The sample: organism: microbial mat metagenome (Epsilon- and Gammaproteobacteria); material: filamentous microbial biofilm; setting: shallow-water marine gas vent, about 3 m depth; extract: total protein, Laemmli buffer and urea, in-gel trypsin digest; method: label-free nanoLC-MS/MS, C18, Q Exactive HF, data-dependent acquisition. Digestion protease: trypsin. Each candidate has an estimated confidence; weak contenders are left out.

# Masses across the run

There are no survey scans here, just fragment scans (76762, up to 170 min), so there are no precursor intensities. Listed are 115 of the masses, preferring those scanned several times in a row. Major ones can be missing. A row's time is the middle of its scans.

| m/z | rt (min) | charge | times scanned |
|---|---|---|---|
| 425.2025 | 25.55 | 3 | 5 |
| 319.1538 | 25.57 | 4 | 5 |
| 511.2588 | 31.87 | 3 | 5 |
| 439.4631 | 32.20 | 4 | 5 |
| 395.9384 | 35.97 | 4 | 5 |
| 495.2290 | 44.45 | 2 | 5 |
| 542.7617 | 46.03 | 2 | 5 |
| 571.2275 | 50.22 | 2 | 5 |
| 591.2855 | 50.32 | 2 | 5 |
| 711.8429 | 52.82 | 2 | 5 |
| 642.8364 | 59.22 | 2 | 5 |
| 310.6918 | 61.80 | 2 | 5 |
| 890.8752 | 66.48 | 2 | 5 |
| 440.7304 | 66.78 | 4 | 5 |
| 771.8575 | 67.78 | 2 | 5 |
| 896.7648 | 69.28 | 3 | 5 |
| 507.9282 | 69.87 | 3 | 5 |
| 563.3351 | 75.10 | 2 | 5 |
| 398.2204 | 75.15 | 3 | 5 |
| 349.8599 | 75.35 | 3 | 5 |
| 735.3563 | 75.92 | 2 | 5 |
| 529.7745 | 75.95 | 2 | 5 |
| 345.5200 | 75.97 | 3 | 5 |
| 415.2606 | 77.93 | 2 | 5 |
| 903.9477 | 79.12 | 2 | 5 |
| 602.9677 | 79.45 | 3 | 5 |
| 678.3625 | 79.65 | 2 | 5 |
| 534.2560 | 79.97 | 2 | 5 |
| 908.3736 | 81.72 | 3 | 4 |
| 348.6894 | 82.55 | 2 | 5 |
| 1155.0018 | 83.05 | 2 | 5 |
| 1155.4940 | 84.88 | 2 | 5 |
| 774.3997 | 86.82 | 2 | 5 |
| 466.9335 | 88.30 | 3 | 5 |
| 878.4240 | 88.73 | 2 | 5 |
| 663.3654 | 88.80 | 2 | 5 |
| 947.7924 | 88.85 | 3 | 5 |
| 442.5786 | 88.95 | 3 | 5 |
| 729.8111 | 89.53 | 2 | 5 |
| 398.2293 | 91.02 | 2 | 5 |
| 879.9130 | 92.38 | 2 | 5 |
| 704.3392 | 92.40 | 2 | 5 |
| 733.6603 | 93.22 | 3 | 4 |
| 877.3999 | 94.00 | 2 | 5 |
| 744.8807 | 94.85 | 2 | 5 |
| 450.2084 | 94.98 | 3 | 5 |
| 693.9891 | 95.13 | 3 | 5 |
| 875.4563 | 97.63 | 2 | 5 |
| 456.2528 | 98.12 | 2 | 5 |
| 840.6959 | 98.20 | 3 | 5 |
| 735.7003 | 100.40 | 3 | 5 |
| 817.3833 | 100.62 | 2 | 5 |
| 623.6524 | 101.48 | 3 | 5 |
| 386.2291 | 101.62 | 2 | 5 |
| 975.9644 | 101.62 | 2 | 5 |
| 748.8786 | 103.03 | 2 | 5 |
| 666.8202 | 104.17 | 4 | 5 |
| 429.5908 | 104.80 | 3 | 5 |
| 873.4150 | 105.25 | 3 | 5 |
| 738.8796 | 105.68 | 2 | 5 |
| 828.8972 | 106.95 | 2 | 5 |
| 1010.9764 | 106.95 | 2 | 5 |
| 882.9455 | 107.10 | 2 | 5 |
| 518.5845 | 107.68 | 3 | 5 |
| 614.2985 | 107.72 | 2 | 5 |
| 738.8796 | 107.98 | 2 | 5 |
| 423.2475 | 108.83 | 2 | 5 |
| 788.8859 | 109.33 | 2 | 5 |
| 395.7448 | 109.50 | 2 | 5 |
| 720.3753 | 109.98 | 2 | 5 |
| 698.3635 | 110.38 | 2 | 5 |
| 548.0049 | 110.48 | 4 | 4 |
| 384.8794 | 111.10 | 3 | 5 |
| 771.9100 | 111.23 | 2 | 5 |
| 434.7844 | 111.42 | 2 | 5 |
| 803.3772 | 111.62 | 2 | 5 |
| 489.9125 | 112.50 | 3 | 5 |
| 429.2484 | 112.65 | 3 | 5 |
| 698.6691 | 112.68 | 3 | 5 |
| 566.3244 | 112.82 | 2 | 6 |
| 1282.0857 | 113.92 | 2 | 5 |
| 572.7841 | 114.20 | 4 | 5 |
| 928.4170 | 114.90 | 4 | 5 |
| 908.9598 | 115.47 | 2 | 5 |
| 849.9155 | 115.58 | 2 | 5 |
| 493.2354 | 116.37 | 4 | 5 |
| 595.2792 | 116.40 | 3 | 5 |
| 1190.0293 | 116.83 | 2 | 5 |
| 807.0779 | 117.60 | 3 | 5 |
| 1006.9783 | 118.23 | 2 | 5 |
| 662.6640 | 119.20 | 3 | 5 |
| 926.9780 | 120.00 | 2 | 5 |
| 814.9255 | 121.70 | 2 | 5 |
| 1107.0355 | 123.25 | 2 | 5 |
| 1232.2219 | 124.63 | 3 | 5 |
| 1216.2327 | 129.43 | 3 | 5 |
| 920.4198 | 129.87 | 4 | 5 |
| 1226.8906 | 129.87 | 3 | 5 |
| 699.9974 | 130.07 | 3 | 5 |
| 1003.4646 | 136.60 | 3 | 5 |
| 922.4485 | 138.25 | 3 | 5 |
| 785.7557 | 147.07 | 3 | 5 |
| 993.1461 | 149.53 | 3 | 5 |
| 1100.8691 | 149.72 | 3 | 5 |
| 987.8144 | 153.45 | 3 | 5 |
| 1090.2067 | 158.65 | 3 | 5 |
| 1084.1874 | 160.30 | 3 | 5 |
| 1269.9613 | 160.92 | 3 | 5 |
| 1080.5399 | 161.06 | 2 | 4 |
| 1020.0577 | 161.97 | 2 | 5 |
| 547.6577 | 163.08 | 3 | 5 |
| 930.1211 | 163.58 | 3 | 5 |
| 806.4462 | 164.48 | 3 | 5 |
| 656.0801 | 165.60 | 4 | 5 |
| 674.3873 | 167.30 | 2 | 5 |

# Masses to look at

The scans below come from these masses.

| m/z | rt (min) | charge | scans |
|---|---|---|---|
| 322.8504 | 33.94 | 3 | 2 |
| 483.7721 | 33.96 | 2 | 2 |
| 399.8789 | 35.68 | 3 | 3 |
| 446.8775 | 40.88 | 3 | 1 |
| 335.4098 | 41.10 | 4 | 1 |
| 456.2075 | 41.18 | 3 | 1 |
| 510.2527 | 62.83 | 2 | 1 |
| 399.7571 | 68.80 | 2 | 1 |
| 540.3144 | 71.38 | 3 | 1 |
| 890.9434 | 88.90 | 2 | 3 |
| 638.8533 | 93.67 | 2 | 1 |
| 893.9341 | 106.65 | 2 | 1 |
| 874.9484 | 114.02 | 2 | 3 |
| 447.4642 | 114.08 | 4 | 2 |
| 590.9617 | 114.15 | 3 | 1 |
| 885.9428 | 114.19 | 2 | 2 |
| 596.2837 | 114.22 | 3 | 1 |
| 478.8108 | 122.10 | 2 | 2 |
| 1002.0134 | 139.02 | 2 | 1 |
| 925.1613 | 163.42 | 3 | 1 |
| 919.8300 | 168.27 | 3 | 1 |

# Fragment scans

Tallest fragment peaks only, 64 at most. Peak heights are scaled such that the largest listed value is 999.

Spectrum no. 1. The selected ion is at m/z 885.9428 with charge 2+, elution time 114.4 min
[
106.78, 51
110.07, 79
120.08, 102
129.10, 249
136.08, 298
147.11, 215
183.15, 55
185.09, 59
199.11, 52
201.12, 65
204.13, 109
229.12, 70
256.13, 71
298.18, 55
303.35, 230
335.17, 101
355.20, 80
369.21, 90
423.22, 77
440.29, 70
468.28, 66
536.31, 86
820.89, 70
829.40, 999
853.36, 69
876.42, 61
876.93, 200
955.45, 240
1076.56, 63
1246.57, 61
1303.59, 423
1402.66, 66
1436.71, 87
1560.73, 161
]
Assigned peaks:
mz,ion
129.10,y1-H2O
136.08,Y immonium
147.11,y1
183.15,a2
185.09,internal PS
199.11,internal PT
204.13,y2
256.13,internal PSA
298.18,b3
335.17,y3
355.20,internal PSAV
369.21,b4
440.29,a5
468.28,b5
829.40,y16++
876.93,prec-H2O++
955.45,y9
1246.57,y11
1303.59,y12
1402.66,y13
1436.71,b14
1560.73,y15
Candidate sequences: {"IPSAVGYQPTLASEMGK and a sodium ion in place of a proton (+21.982 Da), position not fixed by the fragments": "probable"}

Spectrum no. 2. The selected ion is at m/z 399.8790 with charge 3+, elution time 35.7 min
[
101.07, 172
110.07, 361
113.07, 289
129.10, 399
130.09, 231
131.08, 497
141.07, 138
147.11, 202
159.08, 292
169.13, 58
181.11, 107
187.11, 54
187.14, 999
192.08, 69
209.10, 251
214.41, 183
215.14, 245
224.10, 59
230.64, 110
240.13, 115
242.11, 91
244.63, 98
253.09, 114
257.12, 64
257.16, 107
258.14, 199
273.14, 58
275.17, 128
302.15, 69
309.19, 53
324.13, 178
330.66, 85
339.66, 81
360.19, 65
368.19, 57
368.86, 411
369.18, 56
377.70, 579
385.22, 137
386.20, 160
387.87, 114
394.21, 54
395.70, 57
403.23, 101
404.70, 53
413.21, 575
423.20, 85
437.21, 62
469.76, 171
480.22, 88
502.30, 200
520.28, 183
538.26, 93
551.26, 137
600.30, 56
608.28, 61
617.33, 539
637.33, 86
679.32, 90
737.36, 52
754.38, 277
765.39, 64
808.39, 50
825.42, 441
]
Assigned peaks:
mz,ion
101.07,Q immonium
110.07,H immonium
129.10,y1-H2O
130.09,y1-NH3
131.08,a2
141.07,b2-H2O
147.11,y1
159.08,b2
181.11,internal AH-CO
187.14,internal TI-CO
209.10,internal AH
215.14,internal TI
242.11,b3-H2O
253.09,internal HD
257.12,internal QQ
257.16,y2-H2O
258.14,y2-NH3
275.17,y2
324.13,internal AHD
339.66,b7-H2O++
369.18,y6-NH3++
377.70,y6++
385.22,y3-H2O
386.20,y3-NH3
403.23,y3
404.70,y7-NH3++
413.21,y7++
423.20,internal AHDV
437.21,internal IAHD
469.76,y8++
480.22,internal HDVQ
502.30,y4
520.28,y9++
600.30,y5-NH3
617.33,y5
737.36,y6-NH3
754.38,y6
808.39,y7-NH3
825.42,y7
Candidate sequences: {"GTTIAHDVQQK": "confident"}

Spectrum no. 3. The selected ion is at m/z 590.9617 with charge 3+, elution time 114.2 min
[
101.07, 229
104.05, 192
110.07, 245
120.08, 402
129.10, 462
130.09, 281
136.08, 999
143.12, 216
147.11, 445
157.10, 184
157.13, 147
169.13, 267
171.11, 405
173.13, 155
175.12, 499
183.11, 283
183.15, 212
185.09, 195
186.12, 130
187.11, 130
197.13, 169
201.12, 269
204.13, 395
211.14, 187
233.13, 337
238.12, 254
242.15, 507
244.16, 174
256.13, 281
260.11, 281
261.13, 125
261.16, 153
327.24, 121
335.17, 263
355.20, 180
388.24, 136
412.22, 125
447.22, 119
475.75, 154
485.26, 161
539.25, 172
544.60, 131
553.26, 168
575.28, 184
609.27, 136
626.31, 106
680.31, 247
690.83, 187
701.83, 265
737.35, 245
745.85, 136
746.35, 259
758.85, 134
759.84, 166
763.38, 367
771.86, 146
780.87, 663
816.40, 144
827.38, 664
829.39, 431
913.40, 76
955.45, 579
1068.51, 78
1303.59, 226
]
The same neutral mass as scan 1, in a different charge state and at about the same time. The peaks in common include scan 1's y1, y2, y3, y9, y12 and y16++.
Assigned peaks:
mz,ion
101.07,Q immonium
104.05,M immonium
129.10,y1-H2O
130.09,y1-NH3
136.08,Y immonium
147.11,y1
183.15,a2
186.12,y2-H2O
187.11,y2-NH3
204.13,y2
211.14,b2
238.12,internal PSA-H2O
256.13,internal PSA
335.17,y3
355.20,internal PSAV
412.22,internal PSAVG
553.26,y16+++
575.28,internal PSAVGY
701.83,y13++
737.35,y14++
771.86,y15-H2O++
780.87,y15++
829.39,y16++
955.45,y9
1303.59,y12
Candidate sequences: {"IPSAVGYQPTLASEMGK and a sodium ion in place of a proton (+21.982 Da), position not fixed by the fragments": "probable"}

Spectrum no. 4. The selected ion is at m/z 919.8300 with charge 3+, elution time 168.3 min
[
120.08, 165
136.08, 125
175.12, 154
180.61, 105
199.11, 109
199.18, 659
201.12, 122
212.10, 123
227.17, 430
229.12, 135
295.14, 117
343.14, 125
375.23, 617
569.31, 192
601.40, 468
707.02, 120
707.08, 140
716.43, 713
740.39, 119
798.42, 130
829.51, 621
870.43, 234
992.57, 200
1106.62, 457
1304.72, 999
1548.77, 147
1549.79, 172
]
Assigned peaks:
mz,ion
136.08,Y immonium
175.12,y1
199.11,internal PT
199.18,a2
201.12,internal LS
212.10,internal PN
227.17,b2
229.12,internal LD
343.14,internal PNM
375.23,y3
569.31,internal PNMLL
601.40,y5
716.43,y6
829.51,y7
870.43,b8
992.57,y8
1106.62,y9
1304.72,y11
Candidate sequences: {"LLATEPNMLLLDEPTNYLDLLSLR": "possible", "LLATEPNMLLLDEPTNYLDILSLR": "possible"}
The sequence fits with Ile and with Leu.

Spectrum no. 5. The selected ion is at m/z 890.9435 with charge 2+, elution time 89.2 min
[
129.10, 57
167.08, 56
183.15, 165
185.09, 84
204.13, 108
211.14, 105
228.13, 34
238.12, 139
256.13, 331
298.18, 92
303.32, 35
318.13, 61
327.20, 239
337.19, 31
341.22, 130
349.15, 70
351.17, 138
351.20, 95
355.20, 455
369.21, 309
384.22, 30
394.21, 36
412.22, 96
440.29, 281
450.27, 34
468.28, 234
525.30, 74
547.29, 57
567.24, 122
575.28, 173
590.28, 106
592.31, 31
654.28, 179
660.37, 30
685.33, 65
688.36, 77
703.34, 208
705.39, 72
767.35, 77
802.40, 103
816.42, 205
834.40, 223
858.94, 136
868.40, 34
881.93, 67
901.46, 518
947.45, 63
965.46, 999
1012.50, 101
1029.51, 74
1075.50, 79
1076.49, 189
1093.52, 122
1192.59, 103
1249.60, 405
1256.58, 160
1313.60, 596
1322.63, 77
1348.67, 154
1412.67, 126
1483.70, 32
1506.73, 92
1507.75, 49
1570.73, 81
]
Relative to scan 1, the neutral mass is about 10.00 Da heavier. Shared peaks include that scan's b3, b4, b5 and y2. Shifted by that mass: scan 1's y9 to 965.46, y11 to 1256.58, y12 to 1313.60, y13 to 1412.67, y15 to 1570.73.
Assigned peaks:
mz,ion
129.10,y1-H2O
167.08,internal PS-H2O
183.15,a2
185.09,internal PS
204.13,y2
211.14,b2
228.13,internal AVG
238.12,internal PSA-H2O
256.13,internal PSA
298.18,b3
341.22,a4
349.15,internal GYQ
351.20,b4-H2O
355.20,internal PSAV
369.21,b4
412.22,internal PSAVG
440.29,a5
450.27,b5-H2O
468.28,b5
525.30,b6
575.28,internal PSAVGY
654.28,y6
660.37,a7
688.36,b7
767.35,y7
816.42,b8
834.40,y16++
868.40,y8
881.93,prec-H2O++
947.45,y9-H2O
965.46,y9
1075.50,y10-H2O
1076.49,y10-NH3
1093.52,y10
1256.58,y11
1313.60,y12
1412.67,y13
1483.70,y14
1570.73,y15
Candidate sequences: {"IPSAVGYQPTLASEM[Dioxidation]GK": "probable"}

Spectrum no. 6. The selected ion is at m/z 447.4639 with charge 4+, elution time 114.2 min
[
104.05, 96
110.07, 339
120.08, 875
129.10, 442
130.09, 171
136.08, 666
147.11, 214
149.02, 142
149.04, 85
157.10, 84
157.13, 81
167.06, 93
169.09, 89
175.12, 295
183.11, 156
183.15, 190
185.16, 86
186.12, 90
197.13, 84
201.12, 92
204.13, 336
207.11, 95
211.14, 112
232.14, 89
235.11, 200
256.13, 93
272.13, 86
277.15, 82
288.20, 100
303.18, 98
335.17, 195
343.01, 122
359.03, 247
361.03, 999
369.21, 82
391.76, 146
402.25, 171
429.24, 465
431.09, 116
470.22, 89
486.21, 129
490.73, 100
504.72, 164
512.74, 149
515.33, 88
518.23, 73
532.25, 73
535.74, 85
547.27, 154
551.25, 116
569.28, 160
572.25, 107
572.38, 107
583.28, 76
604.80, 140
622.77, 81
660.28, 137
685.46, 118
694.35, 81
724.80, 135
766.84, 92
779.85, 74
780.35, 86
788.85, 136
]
Assigned peaks:
mz,ion
104.05,M immonium
129.10,y1-H2O
130.09,y1-NH3
136.08,Y immonium
147.11,y1
183.15,a2
186.12,y2-H2O
204.13,y2
211.14,b2
256.13,internal PSA
335.17,y3
369.21,b4
486.21,y9++
622.77,y11-H2O++
660.28,y12++
779.85,y15-H2O++
780.35,y15-NH3++
788.85,y15++
Candidate sequences: {"IPSAVGYQPTLASEMGK with a calcium ion in place of two protons (+37.947 Da) (unlocalised)": "possible"}

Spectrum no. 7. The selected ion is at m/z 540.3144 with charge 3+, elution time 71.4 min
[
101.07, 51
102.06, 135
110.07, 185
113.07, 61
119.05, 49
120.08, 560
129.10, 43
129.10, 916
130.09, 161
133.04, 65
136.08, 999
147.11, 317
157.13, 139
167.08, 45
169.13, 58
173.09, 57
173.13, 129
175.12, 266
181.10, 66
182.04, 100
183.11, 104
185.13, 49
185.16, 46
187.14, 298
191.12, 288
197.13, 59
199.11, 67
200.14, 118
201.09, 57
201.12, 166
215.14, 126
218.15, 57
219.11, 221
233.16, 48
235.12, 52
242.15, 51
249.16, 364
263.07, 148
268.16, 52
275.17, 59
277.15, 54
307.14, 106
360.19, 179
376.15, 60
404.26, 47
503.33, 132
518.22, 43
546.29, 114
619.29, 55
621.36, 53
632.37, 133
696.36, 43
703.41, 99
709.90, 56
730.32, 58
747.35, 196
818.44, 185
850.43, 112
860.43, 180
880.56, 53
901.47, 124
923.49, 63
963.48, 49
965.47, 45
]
Assigned peaks:
mz,ion
102.06,E immonium
129.10,y1-H2O
130.09,y1-NH3
147.11,y1
183.11,b2-NH3
200.14,b2
201.12,y2-NH3
218.15,y2
275.17,y3
546.29,y10++
709.90,y13++
963.48,y9
Candidate sequences: {"KATLIKEM[Oxidation]AEVLGAK at M+1": "probable"}

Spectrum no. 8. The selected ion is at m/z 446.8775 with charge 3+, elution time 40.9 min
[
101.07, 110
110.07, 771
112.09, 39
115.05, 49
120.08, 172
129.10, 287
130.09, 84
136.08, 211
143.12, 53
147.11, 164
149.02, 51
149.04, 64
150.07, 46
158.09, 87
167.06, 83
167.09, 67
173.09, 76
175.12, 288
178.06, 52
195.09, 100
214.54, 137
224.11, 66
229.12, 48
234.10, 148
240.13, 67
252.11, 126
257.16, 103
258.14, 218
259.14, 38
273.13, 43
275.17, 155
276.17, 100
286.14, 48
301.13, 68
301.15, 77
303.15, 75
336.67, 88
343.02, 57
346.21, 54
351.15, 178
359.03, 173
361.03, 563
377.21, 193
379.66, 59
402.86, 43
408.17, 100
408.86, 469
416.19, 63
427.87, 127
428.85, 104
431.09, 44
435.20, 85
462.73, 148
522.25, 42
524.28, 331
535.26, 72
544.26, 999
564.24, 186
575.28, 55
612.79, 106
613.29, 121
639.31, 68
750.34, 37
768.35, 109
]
Assigned peaks:
mz,ion
110.07,H immonium
112.09,R-NH3 immonium
115.05,b2
120.08,F immonium
136.08,Y immonium
158.09,y1-NH3
167.09,internal GH-CO
175.12,y1
195.09,internal GH
224.11,a3
234.10,b3-H2O
252.11,b3
259.14,y2-NH3
273.13,internal HY-CO
276.17,y2
286.14,b5++
301.13,internal HY
377.21,y3
408.17,b7++
408.86,y9+++
427.87,y10+++
462.73,y7++
524.28,y4
535.26,y8-H2O++
544.26,y8++
564.24,internal YRED
612.79,y9++
613.29,y9++ isotope
639.31,y5
750.34,y6-H2O
768.35,y6
Candidate sequences: {"GGHYREDFTTR": "confident"}

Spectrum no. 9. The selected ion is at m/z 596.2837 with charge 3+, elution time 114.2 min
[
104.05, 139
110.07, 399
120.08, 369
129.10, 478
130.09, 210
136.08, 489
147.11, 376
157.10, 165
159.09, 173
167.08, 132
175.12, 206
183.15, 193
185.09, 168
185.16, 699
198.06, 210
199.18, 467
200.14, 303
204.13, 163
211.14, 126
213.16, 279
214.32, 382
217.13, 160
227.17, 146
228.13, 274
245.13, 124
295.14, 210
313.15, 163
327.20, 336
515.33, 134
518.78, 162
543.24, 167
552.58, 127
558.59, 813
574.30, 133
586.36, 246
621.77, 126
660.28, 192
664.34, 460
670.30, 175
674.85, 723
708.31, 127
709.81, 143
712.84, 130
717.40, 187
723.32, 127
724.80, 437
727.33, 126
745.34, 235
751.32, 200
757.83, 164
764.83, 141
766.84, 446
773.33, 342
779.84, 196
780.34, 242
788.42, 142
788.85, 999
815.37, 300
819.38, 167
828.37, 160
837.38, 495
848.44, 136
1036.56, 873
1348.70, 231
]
Compared with scan 5, the neutral mass is about 5.96 Da heavier. Recurring here: that scan's b2 and y2. Shifted by that mass, divided by the ion's charge: scan 5's y16++ to 837.38.
Assigned peaks:
mz,ion
104.05,M immonium
129.10,y1-H2O
130.09,y1-NH3
136.08,Y immonium
147.11,y1
183.15,a2
204.13,y2
211.14,b2
228.13,internal AVG
558.59,y16+++
660.28,y12++
709.81,y13++
745.34,y14++
779.84,y15-H2O++
780.34,y15-NH3++
788.85,y15++
828.37,y16-H2O++
837.38,y16++
Candidate sequences: {"IPSAVGYQPTLASEMGK with a calcium ion in place of two protons (+37.947 Da); the site is not settled": "probable"}

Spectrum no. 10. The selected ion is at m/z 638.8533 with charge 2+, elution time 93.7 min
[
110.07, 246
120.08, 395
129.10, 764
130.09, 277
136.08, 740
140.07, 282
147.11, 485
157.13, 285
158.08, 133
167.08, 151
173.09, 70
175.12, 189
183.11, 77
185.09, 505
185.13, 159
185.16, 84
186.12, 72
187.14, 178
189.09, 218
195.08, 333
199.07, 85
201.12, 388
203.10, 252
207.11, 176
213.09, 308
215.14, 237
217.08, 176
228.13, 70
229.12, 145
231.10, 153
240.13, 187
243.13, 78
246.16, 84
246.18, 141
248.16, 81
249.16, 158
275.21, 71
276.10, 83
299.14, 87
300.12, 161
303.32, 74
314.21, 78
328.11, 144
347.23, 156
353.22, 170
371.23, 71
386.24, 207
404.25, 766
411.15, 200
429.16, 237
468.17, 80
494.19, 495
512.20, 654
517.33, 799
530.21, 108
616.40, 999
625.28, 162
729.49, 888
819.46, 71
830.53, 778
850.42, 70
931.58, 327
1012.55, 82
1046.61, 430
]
Assigned peaks:
mz,ion
129.10,y1-H2O
130.09,y1-NH3
147.11,y1
183.11,internal TV-H2O
187.14,internal TL-CO
189.09,internal TD-CO
199.07,internal TD-H2O
201.12,internal TV
203.10,a2
213.09,b2-H2O
215.14,internal TL
217.08,internal TD
231.10,b2
246.18,y2
314.21,internal TLV
328.11,b3-H2O
347.23,y3
371.23,internal VIGT
386.24,y4-H2O
404.25,y4
429.16,b4-H2O
517.33,y5
530.21,b5-H2O
616.40,y6
729.49,y7
830.53,y8
931.58,y9
1046.61,y10
Candidate sequences: {"ETDTTLVIGTVK": "confident"}

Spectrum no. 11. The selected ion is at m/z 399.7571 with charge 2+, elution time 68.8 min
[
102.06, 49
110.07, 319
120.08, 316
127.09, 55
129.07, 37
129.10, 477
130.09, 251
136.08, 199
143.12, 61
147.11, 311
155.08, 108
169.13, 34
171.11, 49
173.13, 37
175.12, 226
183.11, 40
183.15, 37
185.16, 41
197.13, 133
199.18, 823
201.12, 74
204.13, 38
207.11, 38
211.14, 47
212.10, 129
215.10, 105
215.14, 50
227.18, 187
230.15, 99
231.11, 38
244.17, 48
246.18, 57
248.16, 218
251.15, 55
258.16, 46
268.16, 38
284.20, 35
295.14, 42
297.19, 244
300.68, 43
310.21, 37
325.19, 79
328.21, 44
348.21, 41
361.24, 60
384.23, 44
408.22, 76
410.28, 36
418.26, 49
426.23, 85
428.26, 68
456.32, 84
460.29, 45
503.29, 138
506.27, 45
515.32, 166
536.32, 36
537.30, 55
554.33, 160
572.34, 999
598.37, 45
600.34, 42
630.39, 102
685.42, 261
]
Assigned peaks:
mz,ion
127.09,internal GP-CO
129.10,y1-H2O
130.09,y1-NH3
143.12,internal LG-CO
147.11,y1
155.08,internal GP
171.11,internal LG
197.13,internal LT-H2O
199.18,a2
201.12,y4-NH3++
212.10,internal GPG
215.14,internal LT
227.18,b2
230.15,y2-H2O
248.16,y2
258.16,y5++
268.16,internal LGP
284.20,b3
325.19,internal LGPG
361.24,y3
418.26,y4
515.32,y5
554.33,y6-H2O
572.34,y6
685.42,y7
Candidate sequences: {"LLGPGLTK": "confident"}

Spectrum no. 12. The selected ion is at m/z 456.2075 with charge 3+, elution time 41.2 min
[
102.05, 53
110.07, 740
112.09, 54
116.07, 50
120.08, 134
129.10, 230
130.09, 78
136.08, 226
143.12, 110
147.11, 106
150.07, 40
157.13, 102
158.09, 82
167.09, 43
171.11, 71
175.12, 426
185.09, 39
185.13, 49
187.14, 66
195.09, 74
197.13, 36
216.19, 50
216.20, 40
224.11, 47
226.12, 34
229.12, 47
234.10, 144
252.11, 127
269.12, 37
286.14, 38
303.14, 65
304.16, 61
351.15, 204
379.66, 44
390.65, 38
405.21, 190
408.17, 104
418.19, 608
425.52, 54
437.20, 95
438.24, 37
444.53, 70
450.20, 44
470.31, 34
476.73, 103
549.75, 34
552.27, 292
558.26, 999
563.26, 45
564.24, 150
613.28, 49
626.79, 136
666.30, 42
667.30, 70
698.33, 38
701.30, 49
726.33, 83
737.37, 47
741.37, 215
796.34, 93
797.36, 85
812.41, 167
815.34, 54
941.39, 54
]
Relative to scan 8, the neutral mass is about 27.99 Da heavier. Shared peaks include scan 8's b3, b5++, b7++ and y1. Moved by the same mass: that scan's y2 to 304.16, y3 to 405.21, y4 to 552.27, y5 to 667.30, y6 to 796.34.
Assigned peaks:
mz,ion
102.05,E immonium
110.07,H immonium
112.09,R-NH3 immonium
120.08,F immonium
136.08,Y immonium
158.09,y1-NH3
167.09,internal GH-CO
175.12,y1
195.09,internal GH
224.11,a3
234.10,b3-H2O
252.11,b3
286.14,b5++
304.16,y2
405.21,y3
408.17,b7++
418.19,y9+++
437.20,y10+++
450.20,prec-H2O+++
476.73,y7++
549.75,y8-NH3++
552.27,y4
558.26,y8++
564.24,internal YRED
626.79,y9++
667.30,y5
796.34,y6
815.34,b7
Candidate sequences: {"GGHYREDFTT[Formyl]R": "probable", "GGHYREDFT[Formyl]TR": "unlikely"}
Localization is not certain.

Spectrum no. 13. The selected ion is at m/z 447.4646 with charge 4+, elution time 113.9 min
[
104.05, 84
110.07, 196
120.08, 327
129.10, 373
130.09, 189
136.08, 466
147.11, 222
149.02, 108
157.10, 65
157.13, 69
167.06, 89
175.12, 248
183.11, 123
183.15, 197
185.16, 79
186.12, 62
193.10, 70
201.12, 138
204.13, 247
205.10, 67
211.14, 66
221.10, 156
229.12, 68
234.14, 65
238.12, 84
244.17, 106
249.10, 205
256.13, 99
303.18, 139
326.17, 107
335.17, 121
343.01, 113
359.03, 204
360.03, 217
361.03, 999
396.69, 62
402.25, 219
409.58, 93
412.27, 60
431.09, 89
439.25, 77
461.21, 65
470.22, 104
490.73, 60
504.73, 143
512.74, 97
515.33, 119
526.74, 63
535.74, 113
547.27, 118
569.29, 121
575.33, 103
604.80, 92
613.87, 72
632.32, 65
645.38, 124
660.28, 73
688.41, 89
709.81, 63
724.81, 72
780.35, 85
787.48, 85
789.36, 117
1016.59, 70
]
Assigned peaks:
mz,ion
104.05,M immonium
129.10,y1-H2O
130.09,y1-NH3
136.08,Y immonium
147.11,y1
183.15,a2
186.12,y2-H2O
204.13,y2
211.14,b2
238.12,internal PSA-H2O
256.13,internal PSA
335.17,y3
660.28,y12++
709.81,y13++
Candidate sequences: {"IPSAVGYQPTLASEMGK, carrying a calcium ion in place of two protons (+37.947 Da) at an undetermined site": "possible"}

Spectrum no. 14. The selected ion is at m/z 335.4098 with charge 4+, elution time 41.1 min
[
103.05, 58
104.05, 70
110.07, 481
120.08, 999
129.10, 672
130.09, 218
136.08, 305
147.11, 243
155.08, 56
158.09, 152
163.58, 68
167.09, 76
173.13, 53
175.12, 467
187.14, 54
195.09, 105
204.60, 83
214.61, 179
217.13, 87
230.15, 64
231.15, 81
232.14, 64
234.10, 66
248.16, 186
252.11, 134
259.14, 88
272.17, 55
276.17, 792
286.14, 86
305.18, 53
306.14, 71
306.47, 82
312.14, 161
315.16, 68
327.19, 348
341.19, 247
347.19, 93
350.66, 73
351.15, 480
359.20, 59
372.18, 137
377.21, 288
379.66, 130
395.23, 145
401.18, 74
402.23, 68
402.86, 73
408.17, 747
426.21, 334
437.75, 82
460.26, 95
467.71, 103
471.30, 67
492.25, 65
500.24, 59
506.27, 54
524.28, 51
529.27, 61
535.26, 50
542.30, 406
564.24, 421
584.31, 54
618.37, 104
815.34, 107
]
The same neutral mass as scan 8, at another charge and at about the same time. Recurring here: scan 8's b3, b5++, b7++, y1, y2, y3 and y4.
Assigned peaks:
mz,ion
110.07,H immonium
120.08,F immonium
136.08,Y immonium
158.09,y1-NH3
167.09,internal GH-CO
175.12,y1
195.09,internal GH
234.10,b3-H2O
252.11,b3
259.14,y2-NH3
276.17,y2
286.14,b5++
350.66,b6++
359.20,y3-H2O
377.21,y3
401.18,internal RED
408.17,b7++
506.27,y4-H2O
524.28,y4
535.26,y8-H2O++
564.24,internal YRED
815.34,b7
Candidate sequences: {"GGHYREDFTTR": "confident"}

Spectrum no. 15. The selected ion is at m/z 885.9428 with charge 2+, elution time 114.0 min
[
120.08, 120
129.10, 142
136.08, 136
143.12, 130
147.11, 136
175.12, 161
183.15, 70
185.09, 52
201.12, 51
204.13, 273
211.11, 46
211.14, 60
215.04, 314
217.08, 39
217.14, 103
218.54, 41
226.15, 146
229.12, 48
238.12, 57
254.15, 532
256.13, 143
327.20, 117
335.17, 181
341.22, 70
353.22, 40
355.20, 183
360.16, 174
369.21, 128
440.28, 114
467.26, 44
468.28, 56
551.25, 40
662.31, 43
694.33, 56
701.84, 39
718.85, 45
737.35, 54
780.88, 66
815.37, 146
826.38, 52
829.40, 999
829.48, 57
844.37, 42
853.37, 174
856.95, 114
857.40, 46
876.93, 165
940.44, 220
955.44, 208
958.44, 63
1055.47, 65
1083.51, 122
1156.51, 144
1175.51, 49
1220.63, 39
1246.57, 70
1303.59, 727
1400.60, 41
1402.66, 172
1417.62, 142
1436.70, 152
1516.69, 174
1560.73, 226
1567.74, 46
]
Same neutral mass and time as scan 1, whose y2, y3, y9, y11, y12, y13, y15 and y16++ are here too. So it is probably the same peptide, although on its own this scan gives no match.
Assigned peaks: nothing assigned
Candidate sequences: no peptide assigned

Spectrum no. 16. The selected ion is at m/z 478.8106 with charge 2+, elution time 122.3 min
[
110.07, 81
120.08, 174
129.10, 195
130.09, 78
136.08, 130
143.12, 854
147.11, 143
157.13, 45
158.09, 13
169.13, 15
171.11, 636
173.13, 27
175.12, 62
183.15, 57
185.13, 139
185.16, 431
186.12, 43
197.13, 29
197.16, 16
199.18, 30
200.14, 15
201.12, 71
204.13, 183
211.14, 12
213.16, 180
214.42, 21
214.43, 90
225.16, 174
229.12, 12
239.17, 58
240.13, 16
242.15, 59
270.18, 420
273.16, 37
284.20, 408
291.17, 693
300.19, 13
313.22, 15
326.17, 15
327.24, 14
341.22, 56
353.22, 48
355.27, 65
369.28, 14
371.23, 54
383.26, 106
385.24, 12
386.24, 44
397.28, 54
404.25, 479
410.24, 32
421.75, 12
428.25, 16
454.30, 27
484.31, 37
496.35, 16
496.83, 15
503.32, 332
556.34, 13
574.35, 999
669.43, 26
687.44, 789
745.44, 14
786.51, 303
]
Assigned peaks:
mz,ion
129.10,y1-H2O
130.09,y1-NH3
143.12,a2
147.11,y1
157.13,internal IA-CO
171.11,b2
173.13,internal IS-CO
185.13,internal IA
185.16,internal IV-CO
186.12,y2-H2O
201.12,internal IS
204.13,y2
213.16,internal IV
270.18,b3
273.16,y3-H2O
284.20,internal VIA
291.17,y3
300.19,internal VIS
355.27,a4
371.23,internal AVIS
383.26,b4
385.24,y8-NH3++
386.24,y4-H2O
397.28,internal IVIA
404.25,y4
454.30,b5
503.32,y5
556.34,y6-H2O
574.35,y6
669.43,y7-H2O
687.44,y7
786.51,y8
Candidate sequences: {"GIVIAVISGK": "confident"}

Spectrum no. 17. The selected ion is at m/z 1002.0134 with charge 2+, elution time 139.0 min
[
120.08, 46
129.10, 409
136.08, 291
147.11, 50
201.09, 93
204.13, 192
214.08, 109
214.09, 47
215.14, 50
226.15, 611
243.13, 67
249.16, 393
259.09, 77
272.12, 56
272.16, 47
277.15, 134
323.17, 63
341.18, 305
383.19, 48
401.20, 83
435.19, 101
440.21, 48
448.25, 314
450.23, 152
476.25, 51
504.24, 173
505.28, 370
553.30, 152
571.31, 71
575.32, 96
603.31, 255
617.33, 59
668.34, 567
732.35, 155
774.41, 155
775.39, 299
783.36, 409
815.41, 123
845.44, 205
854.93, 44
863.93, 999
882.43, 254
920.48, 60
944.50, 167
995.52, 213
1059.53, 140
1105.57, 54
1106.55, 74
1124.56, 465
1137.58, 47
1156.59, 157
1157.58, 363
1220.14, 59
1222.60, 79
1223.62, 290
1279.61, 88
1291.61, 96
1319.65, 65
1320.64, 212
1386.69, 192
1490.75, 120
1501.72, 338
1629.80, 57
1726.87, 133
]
Assigned peaks:
mz,ion
120.08,F immonium
129.10,y1-H2O
136.08,Y immonium
147.11,y1
204.13,y2
215.14,internal EL-CO
226.15,internal PK
243.13,internal EL
249.16,a2
277.15,b2
341.18,internal PKD
435.19,internal VDYG
448.25,y4
504.24,internal PKDY
505.28,y5
603.31,y11-H2O++
617.33,b5
668.34,y6
732.35,internal PKDYVE
783.36,y7
815.41,y14++
854.93,y15-H2O++
863.93,y15++
882.43,y8
920.48,y16++
995.52,y9
1106.55,y10-H2O
1124.56,y10
1223.62,y11
1386.69,y12
1501.72,y13
1629.80,y14
1726.87,y15
Candidate sequences: {"YLPKDYVELVDYGPFGK": "confident"}

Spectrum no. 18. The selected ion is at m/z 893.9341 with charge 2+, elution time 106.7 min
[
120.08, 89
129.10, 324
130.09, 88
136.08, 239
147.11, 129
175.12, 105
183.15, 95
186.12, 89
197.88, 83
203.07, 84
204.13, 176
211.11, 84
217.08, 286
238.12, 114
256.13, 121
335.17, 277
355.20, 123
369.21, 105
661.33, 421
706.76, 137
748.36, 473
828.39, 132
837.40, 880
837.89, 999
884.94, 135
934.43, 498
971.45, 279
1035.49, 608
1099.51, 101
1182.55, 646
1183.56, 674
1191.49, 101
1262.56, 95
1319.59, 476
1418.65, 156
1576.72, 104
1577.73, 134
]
Compared with scan 1, the neutral mass is about 15.98 Da heavier. The peaks in common include scan 1's b4, y1, y2 and y3. Shifted by that mass: scan 1's y9 to 971.45, y11 to 1262.56, y12 to 1319.59, y13 to 1418.65, y15 to 1576.72.
Assigned peaks:
mz,ion
129.10,y1-H2O
130.09,y1-NH3
136.08,Y immonium
147.11,y1
183.15,a2
186.12,y2-H2O
204.13,y2
238.12,internal PSA-H2O
256.13,internal PSA
335.17,y3
355.20,internal PSAV
369.21,b4
828.39,y16-H2O++
837.40,y16++
837.89,y16++ isotope
884.94,prec-H2O++
971.45,y9
1099.51,y10
1262.56,y11
1319.59,y12
1418.65,y13
1576.72,y15
1577.73,y15 isotope
Candidate sequences: {"IPSAVGYQP[Oxidation]TLASEMGK + a sodium ion in place of a proton (+21.982 Da) (site open)": "likely", "IPSAVGYQPTLASEM[Oxidation]GK and a sodium ion in place of a proton (+21.982 Da), position not fixed by the fragments": "unlikely"}
Localization is not certain.

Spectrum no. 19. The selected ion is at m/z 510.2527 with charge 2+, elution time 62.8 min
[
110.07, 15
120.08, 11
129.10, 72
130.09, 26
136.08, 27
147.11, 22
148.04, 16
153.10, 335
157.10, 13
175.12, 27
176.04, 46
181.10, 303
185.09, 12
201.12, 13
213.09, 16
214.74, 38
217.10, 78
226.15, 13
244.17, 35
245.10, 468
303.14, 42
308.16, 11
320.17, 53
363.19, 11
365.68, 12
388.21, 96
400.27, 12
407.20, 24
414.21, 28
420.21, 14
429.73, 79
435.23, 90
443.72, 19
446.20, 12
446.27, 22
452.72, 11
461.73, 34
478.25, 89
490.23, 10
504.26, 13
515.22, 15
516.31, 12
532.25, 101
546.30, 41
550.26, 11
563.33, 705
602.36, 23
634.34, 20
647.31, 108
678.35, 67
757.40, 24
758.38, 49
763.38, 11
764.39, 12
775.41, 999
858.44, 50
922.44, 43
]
Assigned peaks:
mz,ion
129.10,y1-H2O
130.09,y1-NH3
136.08,Y immonium
147.11,y1
181.10,b2-CH4SO
185.09,internal PD-CO
213.09,internal PD
217.10,a2
226.15,y2-H2O
244.17,y2
245.10,b2
320.17,internal YR
388.21,y6++
400.27,y3
429.73,y7-CH4SO++
452.72,y7-H2O++
461.73,y7++
478.25,prec-CH4SO++
532.25,internal PDYR
546.30,y4-NH3
563.33,y4
678.35,y5
757.40,y6-H2O
758.38,y6-NH3
775.41,y6
858.44,y7-CH4SO
922.44,y7
Candidate sequences: {"PM[Oxidation]PDYRPK": "confident"}

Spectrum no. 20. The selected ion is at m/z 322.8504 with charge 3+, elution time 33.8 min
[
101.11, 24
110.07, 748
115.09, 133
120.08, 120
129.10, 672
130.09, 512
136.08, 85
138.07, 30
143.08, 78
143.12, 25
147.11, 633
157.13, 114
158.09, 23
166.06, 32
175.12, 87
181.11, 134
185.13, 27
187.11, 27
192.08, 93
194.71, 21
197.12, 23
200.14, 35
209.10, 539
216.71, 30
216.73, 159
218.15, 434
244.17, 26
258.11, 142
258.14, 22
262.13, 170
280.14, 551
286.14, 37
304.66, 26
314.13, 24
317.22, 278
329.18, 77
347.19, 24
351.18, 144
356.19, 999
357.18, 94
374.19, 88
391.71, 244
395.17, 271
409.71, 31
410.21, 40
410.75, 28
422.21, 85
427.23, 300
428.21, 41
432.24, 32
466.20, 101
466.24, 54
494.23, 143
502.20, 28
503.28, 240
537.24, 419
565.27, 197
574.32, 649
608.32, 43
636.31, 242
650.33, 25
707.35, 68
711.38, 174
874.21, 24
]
Assigned peaks:
mz,ion
101.11,K immonium
110.07,H immonium
115.09,internal AA-CO
129.10,y1-H2O
130.09,y1-NH3
143.08,internal AA
147.11,y1
157.13,a2
181.11,internal AH-CO
185.13,b2
197.12,b4++
200.14,y2-H2O
209.10,internal AH
218.15,y2
258.11,internal AAD
280.14,internal AAH
286.14,internal ADV
317.22,y3
347.19,y7-H2O++
351.18,internal AAHA
356.19,y7++
357.18,internal AADV
391.71,y8++
395.17,internal HAAD
427.23,y9++
432.24,y4
503.28,y5
574.32,y6
650.33,b7
711.38,y7
Candidate sequences: {"IAAHAADVAK": "confident"}

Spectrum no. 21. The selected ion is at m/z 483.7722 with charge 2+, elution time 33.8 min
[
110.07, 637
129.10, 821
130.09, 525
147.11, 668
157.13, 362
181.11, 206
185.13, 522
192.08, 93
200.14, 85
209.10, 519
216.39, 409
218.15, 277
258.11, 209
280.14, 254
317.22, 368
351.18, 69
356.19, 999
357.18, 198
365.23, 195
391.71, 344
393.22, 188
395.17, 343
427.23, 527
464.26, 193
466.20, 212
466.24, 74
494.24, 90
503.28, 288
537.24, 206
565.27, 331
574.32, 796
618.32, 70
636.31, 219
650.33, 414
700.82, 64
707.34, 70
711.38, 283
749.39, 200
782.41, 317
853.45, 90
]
Same neutral mass as scan 20, at another charge and at about the same time. Recurring here: scan 20's y2, y3, y5, y6, y7, y7++, y8++ and y9++.
Assigned peaks:
mz,ion
110.07,H immonium
129.10,y1-H2O
130.09,y1-NH3
147.11,y1
157.13,a2
181.11,internal AH-CO
185.13,b2
200.14,y2-H2O
209.10,internal AH
218.15,y2
258.11,internal AAD
280.14,internal AAH
317.22,y3
351.18,internal AAHA
356.19,y7++
357.18,internal AADV
365.23,a4
391.71,y8++
393.22,b4
395.17,internal HAAD
427.23,y9++
464.26,b5
503.28,y5
574.32,y6
650.33,b7
711.38,y7
749.39,b8
782.41,y8
853.45,y9
Candidate sequences: {"IAAHAADVAK": "confident"}

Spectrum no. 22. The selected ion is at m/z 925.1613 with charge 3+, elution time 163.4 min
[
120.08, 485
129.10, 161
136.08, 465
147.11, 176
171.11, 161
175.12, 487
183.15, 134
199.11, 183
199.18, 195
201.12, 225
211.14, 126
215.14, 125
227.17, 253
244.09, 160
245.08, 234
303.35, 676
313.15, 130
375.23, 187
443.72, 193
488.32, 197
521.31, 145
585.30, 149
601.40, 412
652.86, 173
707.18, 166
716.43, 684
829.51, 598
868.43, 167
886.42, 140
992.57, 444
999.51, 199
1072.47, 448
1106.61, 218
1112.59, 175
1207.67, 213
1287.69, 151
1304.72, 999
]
Assigned peaks:
mz,ion
136.08,Y immonium
171.11,internal PT-CO
175.12,y1
199.11,internal PT
199.18,a2
201.12,internal LS
227.17,b2
245.08,internal DE
313.15,internal PTN
375.23,y3
488.32,y4
585.30,internal PNM[Oxidation]LL
601.40,y5
652.86,y11++
716.43,y6
829.51,y7
868.43,b8-H2O
886.42,b8
992.57,y8
999.51,b9
1106.61,y9
1112.59,b10
1207.67,y10
1287.69,y11-NH3
1304.72,y11
Candidate sequences: {"LLATEPNM[Oxidation]LLLDEPTNYLDLLSLR": "possible", "LLATEPNM[Oxidation]LLLDEPTNYLDILSLR": "possible"}
The sequence fits with Ile and with Leu.

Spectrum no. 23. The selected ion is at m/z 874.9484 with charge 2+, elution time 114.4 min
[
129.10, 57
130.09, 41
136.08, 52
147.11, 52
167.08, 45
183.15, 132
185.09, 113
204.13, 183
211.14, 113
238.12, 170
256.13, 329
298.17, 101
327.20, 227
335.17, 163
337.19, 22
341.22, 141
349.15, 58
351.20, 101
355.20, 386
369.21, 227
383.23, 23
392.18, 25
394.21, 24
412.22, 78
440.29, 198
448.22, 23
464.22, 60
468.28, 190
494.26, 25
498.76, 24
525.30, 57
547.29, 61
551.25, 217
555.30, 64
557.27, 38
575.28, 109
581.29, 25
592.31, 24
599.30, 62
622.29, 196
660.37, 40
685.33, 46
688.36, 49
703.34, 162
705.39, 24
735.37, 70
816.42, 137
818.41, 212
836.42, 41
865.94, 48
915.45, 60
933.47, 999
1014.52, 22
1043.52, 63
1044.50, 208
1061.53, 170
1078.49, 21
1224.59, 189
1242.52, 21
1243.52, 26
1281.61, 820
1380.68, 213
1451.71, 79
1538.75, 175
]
Against scan 3, this peptide measures about 21.98 Da lighter. Shared peaks include scan 3's b2, y1, y2 and y3. Moved by the same mass, divided by the ion's charge: scan 3's y9 to 933.47, y12 to 1281.61, y16++ to 818.41.
Assigned peaks:
mz,ion
129.10,y1-H2O
130.09,y1-NH3
136.08,Y immonium
147.11,y1
167.08,internal PS-H2O
183.15,a2
185.09,internal PS
204.13,y2
211.14,b2
238.12,internal PSA-H2O
256.13,internal PSA
298.17,b3
335.17,y3
341.22,a4
349.15,internal GYQ
351.20,b4-H2O
355.20,internal PSAV
369.21,b4
383.23,internal PTLA
412.22,internal PSAVG
440.29,a5
448.22,internal VGYQ
464.22,y4
468.28,b5
525.30,b6
551.25,y5
575.28,internal PSAVGY
599.30,internal PTLASE
622.29,y6
660.37,a7
688.36,b7
735.37,y7
816.42,b8
818.41,y16++
836.42,y8
865.94,prec-H2O++
915.45,y9-H2O
933.47,y9
1014.52,b10
1043.52,y10-H2O
1044.50,y10-NH3
1061.53,y10
1224.59,y11
1281.61,y12
1380.68,y13
1451.71,y14
1538.75,y15
Candidate sequences: {"IPSAVGYQPTLASEMGK": "confident"}

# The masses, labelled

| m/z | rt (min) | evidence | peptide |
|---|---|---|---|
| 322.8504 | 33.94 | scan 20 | IAAHAADVAK |
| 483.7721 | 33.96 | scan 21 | IAAHAADVAK |
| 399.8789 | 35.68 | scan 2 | GTTIAHDVQQK |
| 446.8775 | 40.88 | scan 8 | GGHYREDFTTR |
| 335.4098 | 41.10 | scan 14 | GGHYREDFTTR |
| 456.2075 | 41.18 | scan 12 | GGHYREDFTT[Formyl]R (site uncertain) |
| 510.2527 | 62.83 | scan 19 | PM[Oxidation]PDYRPK |
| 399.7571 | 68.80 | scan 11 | LLGPGLTK |
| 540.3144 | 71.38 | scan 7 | KATLIKEM[Oxidation]AEVLGAK at M+1 |
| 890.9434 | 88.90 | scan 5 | IPSAVGYQPTLASEM[Dioxidation]GK |
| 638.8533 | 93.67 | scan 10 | ETDTTLVIGTVK |
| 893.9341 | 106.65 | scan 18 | IPSAVGYQP[Oxidation]TLASEMGK with a sodium ion in place of a proton (+21.982 Da); the site is not settled (site uncertain) |
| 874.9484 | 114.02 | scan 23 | IPSAVGYQPTLASEMGK |
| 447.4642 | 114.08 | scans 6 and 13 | IPSAVGYQPTLASEMGK plus a calcium ion in place of two protons (+37.947 Da), site not determined (only a guess) |
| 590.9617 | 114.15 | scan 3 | IPSAVGYQPTLASEMGK plus a sodium ion in place of a proton (+21.982 Da), site not determined |
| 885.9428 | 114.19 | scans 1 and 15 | IPSAVGYQPTLASEMGK with a sodium ion in place of a proton (+21.982 Da); the site is not settled |
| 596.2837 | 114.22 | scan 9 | IPSAVGYQPTLASEMGK with a calcium ion in place of two protons (+37.947 Da) (unlocalised) |
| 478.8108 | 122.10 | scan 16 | GIVIAVISGK |
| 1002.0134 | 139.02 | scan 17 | YLPKDYVELVDYGPFGK |
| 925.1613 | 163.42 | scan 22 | LLATEPNM[Oxidation]LLLDEPTNYLDLLSLR (I or L uncertain) |
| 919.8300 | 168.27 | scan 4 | LLATEPNMLLLDEPTNYLDLLSLR (I or L uncertain) |